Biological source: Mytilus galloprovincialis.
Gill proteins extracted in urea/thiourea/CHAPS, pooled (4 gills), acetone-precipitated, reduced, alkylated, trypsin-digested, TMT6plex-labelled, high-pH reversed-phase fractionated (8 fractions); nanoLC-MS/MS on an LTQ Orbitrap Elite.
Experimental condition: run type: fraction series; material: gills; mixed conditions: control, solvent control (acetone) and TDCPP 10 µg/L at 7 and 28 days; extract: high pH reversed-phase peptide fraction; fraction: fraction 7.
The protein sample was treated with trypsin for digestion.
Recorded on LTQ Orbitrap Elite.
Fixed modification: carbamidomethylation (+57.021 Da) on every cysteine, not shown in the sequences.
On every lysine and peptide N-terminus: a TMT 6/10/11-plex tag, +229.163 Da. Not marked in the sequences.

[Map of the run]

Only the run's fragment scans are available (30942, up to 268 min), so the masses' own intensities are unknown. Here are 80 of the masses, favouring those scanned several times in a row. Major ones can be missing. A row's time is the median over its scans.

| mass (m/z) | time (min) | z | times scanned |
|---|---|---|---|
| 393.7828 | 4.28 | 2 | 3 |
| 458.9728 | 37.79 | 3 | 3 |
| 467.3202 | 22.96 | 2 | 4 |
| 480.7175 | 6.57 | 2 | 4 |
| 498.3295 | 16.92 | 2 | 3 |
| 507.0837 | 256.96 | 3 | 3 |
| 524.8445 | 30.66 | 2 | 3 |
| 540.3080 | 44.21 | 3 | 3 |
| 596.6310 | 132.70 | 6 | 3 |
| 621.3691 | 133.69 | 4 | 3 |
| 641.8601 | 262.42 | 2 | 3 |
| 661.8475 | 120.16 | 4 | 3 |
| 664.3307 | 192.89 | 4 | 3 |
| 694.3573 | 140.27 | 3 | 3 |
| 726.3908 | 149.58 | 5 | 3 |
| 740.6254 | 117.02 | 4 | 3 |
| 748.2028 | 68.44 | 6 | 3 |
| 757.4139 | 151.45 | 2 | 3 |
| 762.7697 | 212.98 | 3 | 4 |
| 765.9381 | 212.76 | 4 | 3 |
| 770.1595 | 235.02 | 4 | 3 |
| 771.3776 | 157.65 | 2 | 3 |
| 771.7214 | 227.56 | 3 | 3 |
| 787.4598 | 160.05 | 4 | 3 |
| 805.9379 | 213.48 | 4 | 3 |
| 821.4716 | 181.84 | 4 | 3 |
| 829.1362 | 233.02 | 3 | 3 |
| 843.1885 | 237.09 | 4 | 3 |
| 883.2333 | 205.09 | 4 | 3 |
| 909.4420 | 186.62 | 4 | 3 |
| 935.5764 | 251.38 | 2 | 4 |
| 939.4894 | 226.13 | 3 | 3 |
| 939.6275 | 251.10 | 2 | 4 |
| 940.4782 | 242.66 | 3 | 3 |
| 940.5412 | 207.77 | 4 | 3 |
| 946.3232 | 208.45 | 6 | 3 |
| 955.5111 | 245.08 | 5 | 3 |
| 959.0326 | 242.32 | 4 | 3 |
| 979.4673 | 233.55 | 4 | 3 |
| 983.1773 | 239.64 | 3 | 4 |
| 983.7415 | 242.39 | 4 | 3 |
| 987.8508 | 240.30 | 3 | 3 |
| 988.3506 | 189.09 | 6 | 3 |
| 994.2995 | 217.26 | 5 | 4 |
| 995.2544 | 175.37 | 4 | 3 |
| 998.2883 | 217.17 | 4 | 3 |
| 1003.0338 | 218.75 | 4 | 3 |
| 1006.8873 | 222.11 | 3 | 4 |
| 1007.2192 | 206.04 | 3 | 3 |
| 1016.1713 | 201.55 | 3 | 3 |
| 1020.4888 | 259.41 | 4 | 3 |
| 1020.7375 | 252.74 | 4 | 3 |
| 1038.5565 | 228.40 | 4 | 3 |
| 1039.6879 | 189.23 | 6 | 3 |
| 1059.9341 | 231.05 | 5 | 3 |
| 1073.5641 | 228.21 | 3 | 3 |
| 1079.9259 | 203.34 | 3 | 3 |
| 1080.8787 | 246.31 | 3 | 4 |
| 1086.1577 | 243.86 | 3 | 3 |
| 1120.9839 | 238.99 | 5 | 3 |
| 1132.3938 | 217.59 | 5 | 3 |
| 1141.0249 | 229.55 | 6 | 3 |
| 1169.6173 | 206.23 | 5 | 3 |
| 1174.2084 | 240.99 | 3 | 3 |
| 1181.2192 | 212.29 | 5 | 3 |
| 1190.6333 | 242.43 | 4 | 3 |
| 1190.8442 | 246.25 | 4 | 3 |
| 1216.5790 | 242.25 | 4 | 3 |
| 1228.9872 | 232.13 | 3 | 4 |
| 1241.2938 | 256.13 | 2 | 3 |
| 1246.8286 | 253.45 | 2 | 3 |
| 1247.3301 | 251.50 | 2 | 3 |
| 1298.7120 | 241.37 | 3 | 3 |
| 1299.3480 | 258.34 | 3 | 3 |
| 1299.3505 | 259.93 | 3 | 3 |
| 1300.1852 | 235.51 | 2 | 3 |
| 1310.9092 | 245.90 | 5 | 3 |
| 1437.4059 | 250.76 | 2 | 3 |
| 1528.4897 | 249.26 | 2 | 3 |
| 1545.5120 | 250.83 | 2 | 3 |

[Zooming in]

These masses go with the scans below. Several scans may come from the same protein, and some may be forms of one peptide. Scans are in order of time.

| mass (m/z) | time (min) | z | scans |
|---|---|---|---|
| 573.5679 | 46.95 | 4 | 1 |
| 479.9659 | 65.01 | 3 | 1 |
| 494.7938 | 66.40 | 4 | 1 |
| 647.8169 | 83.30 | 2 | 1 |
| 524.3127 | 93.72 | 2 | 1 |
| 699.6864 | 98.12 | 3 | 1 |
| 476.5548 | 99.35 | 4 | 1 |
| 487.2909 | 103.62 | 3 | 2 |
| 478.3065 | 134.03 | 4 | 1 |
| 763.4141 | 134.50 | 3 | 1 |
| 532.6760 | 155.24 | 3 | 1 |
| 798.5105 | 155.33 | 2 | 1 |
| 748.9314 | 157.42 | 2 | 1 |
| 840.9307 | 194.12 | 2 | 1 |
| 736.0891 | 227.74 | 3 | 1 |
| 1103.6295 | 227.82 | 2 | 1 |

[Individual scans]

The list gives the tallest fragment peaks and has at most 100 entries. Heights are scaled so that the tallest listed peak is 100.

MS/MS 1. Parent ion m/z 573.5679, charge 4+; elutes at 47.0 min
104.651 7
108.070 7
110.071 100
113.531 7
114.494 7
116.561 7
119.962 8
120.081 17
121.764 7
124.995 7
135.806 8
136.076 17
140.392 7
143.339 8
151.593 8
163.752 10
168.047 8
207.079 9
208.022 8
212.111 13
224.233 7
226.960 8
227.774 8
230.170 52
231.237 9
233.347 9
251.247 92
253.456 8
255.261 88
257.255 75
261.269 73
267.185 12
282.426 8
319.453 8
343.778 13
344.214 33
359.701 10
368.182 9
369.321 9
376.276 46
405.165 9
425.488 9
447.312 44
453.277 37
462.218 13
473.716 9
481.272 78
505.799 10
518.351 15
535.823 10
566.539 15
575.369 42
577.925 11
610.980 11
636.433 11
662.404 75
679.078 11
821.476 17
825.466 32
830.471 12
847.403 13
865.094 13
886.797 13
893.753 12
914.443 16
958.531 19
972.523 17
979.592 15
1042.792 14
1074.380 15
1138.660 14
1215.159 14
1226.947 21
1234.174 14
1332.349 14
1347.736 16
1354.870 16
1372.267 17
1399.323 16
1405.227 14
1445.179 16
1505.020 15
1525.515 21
Fragment annotation:
376.276 → y1 +K
447.312 → y2 +A
518.351 → y3 +A
575.369 → y4 +G
662.404 → y5 +S
825.466 → y6 +Y
972.523 → y7 +F
344.214 → b1 +N
481.272 → b2 +H
453.277 → a2
110.071 → Imm-H
120.081 → Imm-F
136.076 → Imm-Y
230.170 → whole tag
Best hit: NHHTDKQFYSGAAK
Match confidence: 0.99
Not ruled out: none
Source protein: Tektin (MGAL_10B089700, A0A8B6FPY5)

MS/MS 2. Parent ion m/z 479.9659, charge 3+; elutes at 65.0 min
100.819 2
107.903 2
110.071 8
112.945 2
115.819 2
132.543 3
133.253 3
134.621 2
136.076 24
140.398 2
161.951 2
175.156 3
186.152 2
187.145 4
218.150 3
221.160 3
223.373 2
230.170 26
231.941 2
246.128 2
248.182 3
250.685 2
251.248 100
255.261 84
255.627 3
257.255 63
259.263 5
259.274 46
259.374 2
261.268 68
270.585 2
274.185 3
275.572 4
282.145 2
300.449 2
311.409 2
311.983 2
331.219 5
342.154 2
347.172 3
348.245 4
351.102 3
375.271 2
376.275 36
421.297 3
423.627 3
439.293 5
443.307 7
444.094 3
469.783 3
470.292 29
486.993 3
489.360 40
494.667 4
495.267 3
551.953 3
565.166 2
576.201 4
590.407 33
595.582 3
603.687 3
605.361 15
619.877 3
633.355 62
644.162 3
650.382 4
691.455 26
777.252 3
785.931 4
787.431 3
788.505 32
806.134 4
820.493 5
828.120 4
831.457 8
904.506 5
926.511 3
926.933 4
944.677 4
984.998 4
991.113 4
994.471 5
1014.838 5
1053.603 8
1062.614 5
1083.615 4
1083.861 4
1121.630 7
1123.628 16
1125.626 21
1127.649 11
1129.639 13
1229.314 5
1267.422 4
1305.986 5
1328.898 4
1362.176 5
Fragment annotation:
376.275 → y1 +K
489.360 → y2 +L
590.407 → y3 +T
691.455 → y4 +T
788.505 → y5 +P
331.219 → b1 +T
650.382 → b3 +RY
1062.614 → b7
470.292 → b2-17
633.355 → b3-17
831.457 → b5-17
136.076 → Imm-Y
230.170 → whole tag
Best hit: TRYPTTLK
Match confidence: 0.99
Not ruled out: none
Source protein: Tektin (MGAL_10B089700, A0A8B6FPY5)

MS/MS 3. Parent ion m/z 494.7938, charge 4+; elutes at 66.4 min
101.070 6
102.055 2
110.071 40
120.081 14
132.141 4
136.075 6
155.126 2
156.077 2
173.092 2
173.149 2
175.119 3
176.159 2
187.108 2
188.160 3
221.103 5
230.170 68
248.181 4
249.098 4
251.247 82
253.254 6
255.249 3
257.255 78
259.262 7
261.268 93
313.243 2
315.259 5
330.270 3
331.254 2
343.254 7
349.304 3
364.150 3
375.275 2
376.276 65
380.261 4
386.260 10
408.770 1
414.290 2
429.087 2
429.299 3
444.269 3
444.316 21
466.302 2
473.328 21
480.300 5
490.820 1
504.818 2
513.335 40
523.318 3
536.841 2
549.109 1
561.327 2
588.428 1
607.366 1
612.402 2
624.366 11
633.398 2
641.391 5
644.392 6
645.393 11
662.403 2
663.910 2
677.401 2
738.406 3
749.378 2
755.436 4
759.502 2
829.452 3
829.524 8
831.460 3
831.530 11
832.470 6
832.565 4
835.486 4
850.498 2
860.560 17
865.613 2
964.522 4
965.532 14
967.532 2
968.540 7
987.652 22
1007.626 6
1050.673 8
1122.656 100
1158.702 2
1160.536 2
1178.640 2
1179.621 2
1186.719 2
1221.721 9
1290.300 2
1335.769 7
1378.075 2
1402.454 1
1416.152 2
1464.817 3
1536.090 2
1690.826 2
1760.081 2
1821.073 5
Fragment annotation:
376.276 → y1 +K
513.335 → y2 +H
641.391 → y3 +Q
755.436 → y4 +N
380.261 → b3^2 +KTA
860.560 → b4 +T
1007.626 → b5 +F
1122.656 → b6 +D
1221.721 → b7 +V
1335.769 → b8 +N
624.366 → y3-17
738.406 → y4-17
832.565 → a4
364.150 → TFD internal
101.070 → Imm-Q
110.071 → Imm-H
120.081 → Imm-F
230.170 → whole tag
Best hit: KTATFDVNQHK
Match confidence: 0.99
Not ruled out: none
Source protein: a variant or close relative of Dynein heavy chain, axonemal (MGAL_10B063050, A0A8B6DPS1)

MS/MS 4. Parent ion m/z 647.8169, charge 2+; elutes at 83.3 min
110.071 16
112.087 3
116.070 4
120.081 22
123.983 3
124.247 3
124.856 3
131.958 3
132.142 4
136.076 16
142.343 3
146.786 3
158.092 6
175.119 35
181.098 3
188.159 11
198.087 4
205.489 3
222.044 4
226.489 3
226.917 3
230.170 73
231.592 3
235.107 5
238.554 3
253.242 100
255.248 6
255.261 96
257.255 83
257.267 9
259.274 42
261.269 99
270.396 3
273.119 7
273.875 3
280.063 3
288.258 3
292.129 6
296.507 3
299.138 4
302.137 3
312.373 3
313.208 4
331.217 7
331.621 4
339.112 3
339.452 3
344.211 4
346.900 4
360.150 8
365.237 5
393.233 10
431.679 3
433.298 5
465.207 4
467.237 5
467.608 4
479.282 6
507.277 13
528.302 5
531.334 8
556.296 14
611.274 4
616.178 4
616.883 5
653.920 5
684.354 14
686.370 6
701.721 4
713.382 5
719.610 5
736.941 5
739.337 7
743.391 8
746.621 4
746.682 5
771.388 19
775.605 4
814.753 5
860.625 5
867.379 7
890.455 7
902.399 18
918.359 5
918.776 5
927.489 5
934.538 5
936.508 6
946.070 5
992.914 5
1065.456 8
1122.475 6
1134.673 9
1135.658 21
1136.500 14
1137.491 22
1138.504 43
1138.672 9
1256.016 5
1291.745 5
Fragment annotation:
175.119 → y1 +R
611.274 → y5
739.337 → y6 +Q
902.399 → y7 +Y
393.233 → b1 +Y
556.296 → b2 +Y
684.354 → b3 +Q
771.388 → b4 +S
158.092 → y1-17
273.119 → y2-17
360.150 → y3-17
365.237 → a1
528.302 → a2
743.391 → a4
112.087 → Imm-R-17
120.081 → Imm-F
136.076 → Imm-Y
230.170 → whole tag
Best hit: YYQSFSDR
Match confidence: 0.99
Not ruled out: none
Source protein: Tektin (MGAL_10B089700, A0A8B6FPY5)

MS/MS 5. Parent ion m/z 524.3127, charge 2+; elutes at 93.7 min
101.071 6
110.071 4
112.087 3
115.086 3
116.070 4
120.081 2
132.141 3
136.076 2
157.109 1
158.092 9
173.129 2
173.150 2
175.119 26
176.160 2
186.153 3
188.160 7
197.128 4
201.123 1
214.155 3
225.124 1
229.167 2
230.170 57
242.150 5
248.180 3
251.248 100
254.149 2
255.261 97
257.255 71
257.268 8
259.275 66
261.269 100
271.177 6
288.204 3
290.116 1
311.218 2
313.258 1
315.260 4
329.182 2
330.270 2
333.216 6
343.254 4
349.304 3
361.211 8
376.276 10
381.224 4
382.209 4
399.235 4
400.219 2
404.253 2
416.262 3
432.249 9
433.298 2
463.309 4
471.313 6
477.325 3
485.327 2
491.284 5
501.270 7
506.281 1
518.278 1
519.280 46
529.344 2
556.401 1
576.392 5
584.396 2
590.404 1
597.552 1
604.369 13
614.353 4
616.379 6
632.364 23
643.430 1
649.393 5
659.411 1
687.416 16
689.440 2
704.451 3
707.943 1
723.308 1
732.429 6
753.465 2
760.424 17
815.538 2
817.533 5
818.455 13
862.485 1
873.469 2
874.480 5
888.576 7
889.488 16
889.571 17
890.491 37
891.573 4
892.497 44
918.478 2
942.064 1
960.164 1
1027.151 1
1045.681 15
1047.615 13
Fragment annotation:
175.119 → y1 +R
288.204 → y2 +L
416.262 → y3 +Q
529.344 → y4 +I
616.379 → y5 +S
687.416 → y6 +A
361.211 → b1 +M
432.249 → b2 +A
519.280 → b3 +S
632.364 → b4 +I
760.424 → b5 +Q
157.109 → y1-18
158.092 → y1-17
271.177 → y2-17
399.235 → y3-17
501.270 → b3-18
614.353 → b4-18
333.216 → a1
404.253 → a2
491.284 → a3
604.369 → a4
732.429 → a5
1047.615 → precursor
101.071 → Imm-Q
112.087 → Imm-R-17
230.170 → whole tag
Best hit: MASIQLR
Match confidence: 0.99
Not ruled out: none
Source protein: Tektin (MGAL_10B089700, A0A8B6FPY5)

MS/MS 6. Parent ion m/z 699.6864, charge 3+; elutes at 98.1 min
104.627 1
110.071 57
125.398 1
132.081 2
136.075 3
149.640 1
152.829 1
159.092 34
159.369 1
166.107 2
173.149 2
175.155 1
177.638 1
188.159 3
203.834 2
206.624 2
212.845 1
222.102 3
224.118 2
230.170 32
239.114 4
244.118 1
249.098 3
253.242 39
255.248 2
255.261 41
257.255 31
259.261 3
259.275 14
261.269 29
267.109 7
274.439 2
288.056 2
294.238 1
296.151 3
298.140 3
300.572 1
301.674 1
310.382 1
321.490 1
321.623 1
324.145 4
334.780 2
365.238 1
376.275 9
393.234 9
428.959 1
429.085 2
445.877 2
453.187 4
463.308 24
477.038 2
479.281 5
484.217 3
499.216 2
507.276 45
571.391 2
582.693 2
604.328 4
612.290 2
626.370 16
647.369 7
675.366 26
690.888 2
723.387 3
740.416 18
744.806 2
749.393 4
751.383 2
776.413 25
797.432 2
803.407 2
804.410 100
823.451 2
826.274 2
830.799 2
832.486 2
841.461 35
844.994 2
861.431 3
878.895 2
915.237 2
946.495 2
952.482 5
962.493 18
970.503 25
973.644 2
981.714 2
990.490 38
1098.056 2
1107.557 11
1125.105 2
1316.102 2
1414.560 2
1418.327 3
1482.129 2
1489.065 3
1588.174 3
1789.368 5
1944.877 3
Fragment annotation:
376.275 → y1 +K
463.308 → y2 +S
626.370 → y3 +Y
740.416 → y4 +N
841.461 → y5 +T
970.503 → y6 +E
1107.557 → y7 +H
393.234 → b1 +Y
507.276 → b2 +N
604.328 → b3 +P
675.366 → b4 +A
804.410 → b5 +E
990.490 → b6 +W
723.387 → y4-17
823.451 → y5-18
365.238 → a1
479.281 → a2
647.369 → a4
776.413 → a5
962.493 → a6
239.114 → HE-28 internal
249.098 → HE-18 internal
267.109 → HE internal
296.151 → WH-28 internal
298.140 → PAE internal
324.145 → WH internal
453.187 → EWH internal
484.217 → PAEW internal
110.071 → Imm-H
136.075 → Imm-Y
159.092 → Imm-W
230.170 → whole tag
Best hit: YNPAEWHETNYSK
Match confidence: 0.99
Not ruled out: none
Source protein: Tektin (MGAL_10B089700, A0A8B6FPY5)

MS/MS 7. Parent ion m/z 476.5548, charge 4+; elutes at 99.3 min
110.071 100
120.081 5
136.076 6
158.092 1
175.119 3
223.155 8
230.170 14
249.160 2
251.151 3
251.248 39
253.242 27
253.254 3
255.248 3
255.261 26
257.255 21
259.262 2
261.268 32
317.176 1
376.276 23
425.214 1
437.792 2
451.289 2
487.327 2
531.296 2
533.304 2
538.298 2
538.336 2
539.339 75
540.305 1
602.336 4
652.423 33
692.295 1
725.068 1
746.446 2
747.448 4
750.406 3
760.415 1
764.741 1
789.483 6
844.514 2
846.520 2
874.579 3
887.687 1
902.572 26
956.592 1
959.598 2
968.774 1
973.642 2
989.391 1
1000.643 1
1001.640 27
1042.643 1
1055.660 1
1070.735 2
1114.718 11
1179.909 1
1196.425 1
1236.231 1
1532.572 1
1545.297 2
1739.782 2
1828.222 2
Fragment annotation:
376.276 → y1 +K
539.339 → y2 +Y
652.423 → y3 +I
789.483 → y4 +H
902.572 → b4
1001.640 → b5 +V
1114.718 → b6 +L
874.579 → a4
973.642 → a5
223.155 → LH-28 internal
251.151 → LH internal
110.071 → Imm-H
136.076 → Imm-Y
230.170 → whole tag
Best hit: KSVEVLHIYK
Match confidence: 0.99
Not ruled out: none
Source protein: Dynein heavy chain, axonemal (MGAL_10B063050, A0A8B6DPS1)

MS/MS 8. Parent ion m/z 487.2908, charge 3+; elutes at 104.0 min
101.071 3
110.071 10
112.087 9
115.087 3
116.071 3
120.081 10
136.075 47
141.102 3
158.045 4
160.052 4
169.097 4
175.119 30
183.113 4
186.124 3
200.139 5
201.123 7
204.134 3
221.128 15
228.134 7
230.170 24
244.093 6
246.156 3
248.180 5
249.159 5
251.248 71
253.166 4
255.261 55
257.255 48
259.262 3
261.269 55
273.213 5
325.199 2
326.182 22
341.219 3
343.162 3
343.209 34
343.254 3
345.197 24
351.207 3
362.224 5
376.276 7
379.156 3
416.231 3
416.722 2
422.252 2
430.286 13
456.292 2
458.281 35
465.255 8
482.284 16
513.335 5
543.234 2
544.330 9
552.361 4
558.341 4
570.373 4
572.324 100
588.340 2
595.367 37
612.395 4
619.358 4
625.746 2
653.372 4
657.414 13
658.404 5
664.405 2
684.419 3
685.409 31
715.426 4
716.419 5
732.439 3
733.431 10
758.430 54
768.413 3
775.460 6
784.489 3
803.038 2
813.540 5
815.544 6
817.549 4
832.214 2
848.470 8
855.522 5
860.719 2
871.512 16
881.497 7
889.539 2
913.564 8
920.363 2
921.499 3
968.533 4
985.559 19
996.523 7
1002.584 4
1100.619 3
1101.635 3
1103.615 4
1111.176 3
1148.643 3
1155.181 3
Fragment annotation:
175.119 → y1 +R
246.156 → y2 +A
343.209 → y3 +P
612.395 → y5 +LR
775.460 → y6 +Y
1002.584 → y8 +NI
558.341 → y9^2 +I
345.197 → b1 +D
458.281 → b2 +I
572.324 → b3 +N
685.409 → b4 +I
848.470 → b5 +Y
325.199 → y3-18
326.182 → y3-17
482.284 → y4-17
595.367 → y5-17
758.430 → y6-17
871.512 → y7-17
985.559 → y8-17
430.286 → a2
544.330 → a3
657.414 → a4
141.102 → PA-28 internal
169.097 → PA internal
200.139 → IN-28 internal
228.134 → IN internal
341.219 → INI internal
112.087 → Imm-R-17
136.075 → Imm-Y
230.170 → whole tag
Best hit: DINIYLRPAR
Match confidence: 0.99
Not ruled out: none
Source protein: Dynein heavy chain, axonemal (MGAL_10B063050, A0A8B6DPS1)

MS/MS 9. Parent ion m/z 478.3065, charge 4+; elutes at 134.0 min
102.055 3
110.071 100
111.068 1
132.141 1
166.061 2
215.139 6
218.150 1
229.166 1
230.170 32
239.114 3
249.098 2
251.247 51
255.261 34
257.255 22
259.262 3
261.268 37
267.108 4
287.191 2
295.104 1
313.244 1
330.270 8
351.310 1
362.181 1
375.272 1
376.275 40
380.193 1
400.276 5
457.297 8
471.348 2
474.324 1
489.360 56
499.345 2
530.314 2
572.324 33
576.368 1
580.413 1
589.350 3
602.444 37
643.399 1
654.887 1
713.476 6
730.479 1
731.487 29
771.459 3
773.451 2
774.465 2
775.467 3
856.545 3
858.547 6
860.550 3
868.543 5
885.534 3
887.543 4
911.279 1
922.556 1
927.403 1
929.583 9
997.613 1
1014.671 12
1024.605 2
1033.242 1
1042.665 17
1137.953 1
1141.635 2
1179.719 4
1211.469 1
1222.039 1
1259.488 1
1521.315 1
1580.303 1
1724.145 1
Fragment annotation:
376.275 → y1 +K
489.360 → y2 +L
602.444 → y3 +L
731.487 → y4 +E
868.543 → y5 +H
287.191 → b1 +G
400.276 → b2 +L
457.297 → b3 +G
572.324 → b4 +D
929.583 → b5 +K
1042.665 → b6 +L
1179.719 → b7 +H
654.887 → b8^2 +E
471.348 → y2-18
713.476 → y4-18
1014.671 → a6
239.114 → HE-28 internal
249.098 → HE-18 internal
267.108 → HE internal
362.181 → LHE-18 internal
380.193 → LHE internal
530.314 → GDK internal
643.399 → LGDK internal
102.055 → Imm-E
110.071 → Imm-H
230.170 → whole tag
Best hit: GLGDKLHELLK
Match confidence: 0.99
Not ruled out: none
Source protein: Dynein heavy chain, axonemal (MGAL_10B063050, A0A8B6DPS1)

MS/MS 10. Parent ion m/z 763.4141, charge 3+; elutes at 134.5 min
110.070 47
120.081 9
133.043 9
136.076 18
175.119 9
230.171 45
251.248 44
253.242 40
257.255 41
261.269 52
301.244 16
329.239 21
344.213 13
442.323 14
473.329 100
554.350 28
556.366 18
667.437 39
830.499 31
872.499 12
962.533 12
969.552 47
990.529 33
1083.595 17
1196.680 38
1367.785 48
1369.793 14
Fragment annotation:
473.329 → y2 +PK
344.213 → b1 +N
554.350 → b3 +PL
667.437 → b4 +I
830.499 → b5 +Y
990.529 → b6 +C
962.533 → a6
110.070 → Imm-H
120.081 → Imm-F
133.043 → Imm-C(cam)
136.076 → Imm-Y
230.171 → whole tag
Best hit: NPLIYCHFAQGIGDPK
Match confidence: 0.90
Not ruled out: none
Source protein: a variant or close relative of Dynein heavy chain, axonemal (MGAL_10B063050, A0A8B6DPS1)

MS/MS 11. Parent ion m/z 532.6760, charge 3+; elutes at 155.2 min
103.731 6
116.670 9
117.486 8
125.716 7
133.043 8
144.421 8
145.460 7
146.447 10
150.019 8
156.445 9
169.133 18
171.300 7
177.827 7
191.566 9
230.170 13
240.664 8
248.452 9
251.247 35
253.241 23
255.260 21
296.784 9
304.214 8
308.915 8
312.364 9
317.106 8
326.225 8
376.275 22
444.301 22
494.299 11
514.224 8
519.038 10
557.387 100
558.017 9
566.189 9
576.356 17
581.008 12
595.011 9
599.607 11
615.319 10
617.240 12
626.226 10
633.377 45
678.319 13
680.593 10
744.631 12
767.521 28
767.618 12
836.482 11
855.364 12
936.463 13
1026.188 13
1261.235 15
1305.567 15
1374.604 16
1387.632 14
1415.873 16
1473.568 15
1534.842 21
Fragment annotation:
376.275 → y1 +K
576.356 → y3 +AE
633.377 → y4 +G
444.301 → b2 +TL
557.387 → b3 +L
767.521 → b5 +PL
230.170 → whole tag
Best hit: TLLPLPVGAEK
Match confidence: 0.99
Not ruled out: none
Source protein: Dynein heavy chain, axonemal (MGAL_10B063050, A0A8B6DPS1)

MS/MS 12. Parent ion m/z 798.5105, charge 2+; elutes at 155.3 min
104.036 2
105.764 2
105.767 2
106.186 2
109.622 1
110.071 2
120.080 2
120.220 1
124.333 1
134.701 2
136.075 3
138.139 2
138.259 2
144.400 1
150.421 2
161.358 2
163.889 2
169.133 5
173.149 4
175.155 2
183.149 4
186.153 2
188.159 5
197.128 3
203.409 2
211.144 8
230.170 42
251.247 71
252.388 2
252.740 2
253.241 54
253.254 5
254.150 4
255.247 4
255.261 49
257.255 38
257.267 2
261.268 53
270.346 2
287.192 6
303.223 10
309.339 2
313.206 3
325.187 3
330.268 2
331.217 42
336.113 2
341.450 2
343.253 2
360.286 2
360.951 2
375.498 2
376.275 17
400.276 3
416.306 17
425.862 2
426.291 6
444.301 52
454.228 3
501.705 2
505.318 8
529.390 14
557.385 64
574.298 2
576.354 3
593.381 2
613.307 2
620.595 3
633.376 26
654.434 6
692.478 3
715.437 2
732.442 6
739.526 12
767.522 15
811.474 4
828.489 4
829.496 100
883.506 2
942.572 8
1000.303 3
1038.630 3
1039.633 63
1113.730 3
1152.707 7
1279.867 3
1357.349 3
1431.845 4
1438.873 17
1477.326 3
The same neutral mass as scan 11, in a different charge state and at about the same time. Shared peaks include scan 11's b2, b3, b5, y1, y3 and y4.
Fragment annotation:
376.275 → y1 +K
505.318 → y2 +E
576.354 → y3 +A
633.376 → y4 +G
732.442 → y5 +V
829.496 → y6 +P
942.572 → y7 +L
1039.633 → y8 +P
1152.707 → y9 +L
331.217 → b1 +T
444.301 → b2 +L
557.385 → b3 +L
654.434 → b4 +P
767.522 → b5 +L
426.291 → b2-18
303.223 → a1
416.306 → a2
529.390 → a3
739.526 → a5
169.133 → PV-28 internal
183.149 → LP-28 internal
197.128 → PV internal
211.144 → LP internal
254.150 → PVG internal
325.187 → PVGA internal
454.228 → PVGAE internal
230.170 → whole tag
Best hit: TLLPLPVGAEK
Match confidence: 0.99
Not ruled out: none
Source protein: Dynein heavy chain, axonemal (MGAL_10B063050, A0A8B6DPS1)

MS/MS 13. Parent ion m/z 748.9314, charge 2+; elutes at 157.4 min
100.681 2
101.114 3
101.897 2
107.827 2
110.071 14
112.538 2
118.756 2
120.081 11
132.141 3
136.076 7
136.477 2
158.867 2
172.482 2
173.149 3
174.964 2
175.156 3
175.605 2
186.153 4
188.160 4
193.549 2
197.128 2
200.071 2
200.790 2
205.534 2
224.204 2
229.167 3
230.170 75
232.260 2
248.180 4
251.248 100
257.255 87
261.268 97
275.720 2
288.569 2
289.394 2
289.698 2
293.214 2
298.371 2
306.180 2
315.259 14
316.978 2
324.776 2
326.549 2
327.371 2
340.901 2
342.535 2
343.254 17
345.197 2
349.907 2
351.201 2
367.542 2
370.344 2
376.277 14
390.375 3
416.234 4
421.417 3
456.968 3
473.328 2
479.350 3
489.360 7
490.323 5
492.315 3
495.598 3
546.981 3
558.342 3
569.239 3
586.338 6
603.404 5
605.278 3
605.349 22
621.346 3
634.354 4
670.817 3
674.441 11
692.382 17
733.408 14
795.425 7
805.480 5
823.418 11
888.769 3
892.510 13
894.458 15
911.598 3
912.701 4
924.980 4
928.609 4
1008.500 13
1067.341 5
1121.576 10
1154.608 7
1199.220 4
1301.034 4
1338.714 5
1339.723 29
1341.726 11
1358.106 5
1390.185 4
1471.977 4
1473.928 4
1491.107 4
Fragment annotation:
376.277 → y1 +K
489.360 → y2 +L
603.404 → y3 +N
674.441 → y4 +A
805.480 → y5 +M
892.510 → y6 +S
1154.608 → y8 +FD
343.254 → b1 +L
490.323 → b2 +F
605.349 → b3 +D
692.382 → b4 +S
823.418 → b5 +M
894.458 → b6 +A
1008.500 → b7 +N
1121.576 → b8 +L
315.259 → a1
795.425 → a5
120.081 → Imm-F
230.170 → whole tag
Best hit: LFDSMANLK
Match confidence: 0.99
Not ruled out: none
Source protein: a variant or close relative of Dynein heavy chain, axonemal (MGAL_10B063050, A0A8B6DPS1)

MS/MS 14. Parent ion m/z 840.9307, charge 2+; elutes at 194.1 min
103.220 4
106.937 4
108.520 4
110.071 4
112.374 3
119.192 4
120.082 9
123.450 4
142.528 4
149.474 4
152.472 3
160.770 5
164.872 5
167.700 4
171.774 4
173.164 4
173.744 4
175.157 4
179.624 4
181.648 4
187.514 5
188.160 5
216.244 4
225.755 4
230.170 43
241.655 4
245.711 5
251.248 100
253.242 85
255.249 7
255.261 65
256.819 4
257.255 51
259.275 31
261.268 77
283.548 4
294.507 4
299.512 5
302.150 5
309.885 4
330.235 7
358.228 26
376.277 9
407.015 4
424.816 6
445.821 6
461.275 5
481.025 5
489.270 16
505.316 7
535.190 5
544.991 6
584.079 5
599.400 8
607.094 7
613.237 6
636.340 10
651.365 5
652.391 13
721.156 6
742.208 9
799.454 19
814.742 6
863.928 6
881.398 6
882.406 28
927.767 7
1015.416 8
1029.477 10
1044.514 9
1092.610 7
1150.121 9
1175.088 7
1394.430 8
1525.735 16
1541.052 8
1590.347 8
Fragment annotation:
376.277 → y1 +K
505.316 → y2 +E
652.391 → y3 +F
799.454 → y4 +F
358.228 → b1 +Q
489.270 → b2 +M
636.340 → b3 +F
882.406 → b5 +MD
1029.477 → b6 +F
330.235 → a1
461.275 → a2
120.082 → Imm-F
230.170 → whole tag
Best hit: QMFMDFFEK
Match confidence: 0.99
Not ruled out: none
Source protein: Dynein heavy chain, axonemal (MGAL_10B063050, A0A8B6DPS1)

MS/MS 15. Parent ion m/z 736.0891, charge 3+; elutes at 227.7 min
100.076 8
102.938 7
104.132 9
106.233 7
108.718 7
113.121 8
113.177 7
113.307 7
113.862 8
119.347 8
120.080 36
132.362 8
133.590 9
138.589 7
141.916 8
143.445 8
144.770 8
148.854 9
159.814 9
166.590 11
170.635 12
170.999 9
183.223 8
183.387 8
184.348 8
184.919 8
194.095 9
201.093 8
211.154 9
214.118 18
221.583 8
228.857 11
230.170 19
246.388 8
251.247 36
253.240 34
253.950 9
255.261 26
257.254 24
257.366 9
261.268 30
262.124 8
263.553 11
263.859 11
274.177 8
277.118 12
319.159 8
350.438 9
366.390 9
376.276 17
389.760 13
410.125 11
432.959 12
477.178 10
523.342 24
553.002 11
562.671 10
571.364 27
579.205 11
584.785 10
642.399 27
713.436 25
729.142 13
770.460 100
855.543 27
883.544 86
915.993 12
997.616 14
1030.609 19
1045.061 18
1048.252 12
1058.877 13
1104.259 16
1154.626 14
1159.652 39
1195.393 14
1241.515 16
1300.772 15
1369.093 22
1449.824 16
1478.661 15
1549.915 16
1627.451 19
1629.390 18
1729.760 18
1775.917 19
Fragment annotation:
376.276 → y1 +K
523.342 → y2 +F
571.364 → b3 +LLD
642.399 → b4 +A
713.436 → b5 +A
770.460 → b6 +G
883.544 → b7 +L
1030.609 → b8 +F
1159.652 → b9 +E
855.543 → a7
120.080 → Imm-F
230.170 → whole tag
Best hit: LLDAAGLFEVNVPDFK
Match confidence: 0.99
Not ruled out: none
Source protein: Dynein heavy chain, axonemal (MGAL_10B063050, A0A8B6DPS1)

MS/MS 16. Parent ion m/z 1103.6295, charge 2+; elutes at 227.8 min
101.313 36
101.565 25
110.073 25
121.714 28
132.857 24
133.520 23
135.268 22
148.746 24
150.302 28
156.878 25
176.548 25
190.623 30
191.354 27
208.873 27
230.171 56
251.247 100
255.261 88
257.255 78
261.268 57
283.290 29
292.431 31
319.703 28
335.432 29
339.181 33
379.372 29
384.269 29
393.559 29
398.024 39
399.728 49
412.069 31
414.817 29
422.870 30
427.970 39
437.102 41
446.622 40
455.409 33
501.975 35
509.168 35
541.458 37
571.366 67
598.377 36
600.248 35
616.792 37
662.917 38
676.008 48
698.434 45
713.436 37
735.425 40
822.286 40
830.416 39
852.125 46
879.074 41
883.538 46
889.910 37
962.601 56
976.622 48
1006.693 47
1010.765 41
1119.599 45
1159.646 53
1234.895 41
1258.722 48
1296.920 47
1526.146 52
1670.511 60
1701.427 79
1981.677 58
Same neutral mass as scan 15, at another charge and at about the same time. Recurring here: scan 15's b3, b5, b7 and b9.
Fragment annotation:
735.425 → y4
571.366 → b3 +LLD
713.436 → b5 +AA
883.538 → b7 +GL
1159.646 → b9 +FE
1258.722 → b10 +V
230.171 → whole tag
Best hit: LLDAAGLFEVNVPDFK
Match confidence: 0.90
Not ruled out: none
Source protein: Dynein heavy chain, axonemal (MGAL_10B063050, A0A8B6DPS1)

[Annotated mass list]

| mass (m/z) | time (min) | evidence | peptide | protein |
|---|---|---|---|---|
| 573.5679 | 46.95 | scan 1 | NHHTDKQFYSGAAK | Tektin (A0A8B6FPY5) |
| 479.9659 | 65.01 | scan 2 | TRYPTTLK | Tektin (A0A8B6FPY5) |
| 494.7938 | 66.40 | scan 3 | KTATFDVNQHK | a variant or close relative of Dynein heavy chain, axonemal (A0A8B6DPS1) |
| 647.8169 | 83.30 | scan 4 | YYQSFSDR | Tektin (A0A8B6FPY5) |
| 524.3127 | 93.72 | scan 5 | MASIQLR | Tektin (A0A8B6FPY5) |
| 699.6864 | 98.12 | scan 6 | YNPAEWHETNYSK | Tektin (A0A8B6FPY5) |
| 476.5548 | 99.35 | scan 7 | KSVEVLHIYK | Dynein heavy chain, axonemal (A0A8B6DPS1) |
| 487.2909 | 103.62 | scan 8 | DINIYLRPAR | Dynein heavy chain, axonemal (A0A8B6DPS1) |
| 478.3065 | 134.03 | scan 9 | GLGDKLHELLK | Dynein heavy chain, axonemal (A0A8B6DPS1) |
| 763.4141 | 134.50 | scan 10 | NPLIYCHFAQGIGDPK | a variant or close relative of Dynein heavy chain, axonemal (A0A8B6DPS1) |
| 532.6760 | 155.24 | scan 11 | TLLPLPVGAEK | Dynein heavy chain, axonemal (A0A8B6DPS1) |
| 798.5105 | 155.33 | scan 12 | TLLPLPVGAEK | Dynein heavy chain, axonemal (A0A8B6DPS1) |
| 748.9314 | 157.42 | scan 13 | LFDSMANLK | a variant or close relative of Dynein heavy chain, axonemal (A0A8B6DPS1) |
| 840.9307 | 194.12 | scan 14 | QMFMDFFEK | Dynein heavy chain, axonemal (A0A8B6DPS1) |
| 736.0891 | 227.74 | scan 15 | LLDAAGLFEVNVPDFK | Dynein heavy chain, axonemal (A0A8B6DPS1) |
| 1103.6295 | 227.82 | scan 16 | LLDAAGLFEVNVPDFK | Dynein heavy chain, axonemal (A0A8B6DPS1) |

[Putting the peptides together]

- Scans 1, 2, 4, 5 and 6: 5 peptides of Tektin (MGAL_10B089700, A0A8B6FPY5). These scans cover residues 53-73, 235-248, 275-281 and 437-444 of its 449 residues.
- Scans 3, 7, 8, 9, 10, 11, 12, 13, 14, 15 and 16: 9 peptides of Dynein heavy chain, axonemal (MGAL_10B063050, A0A8B6DPS1) or of its close relatives.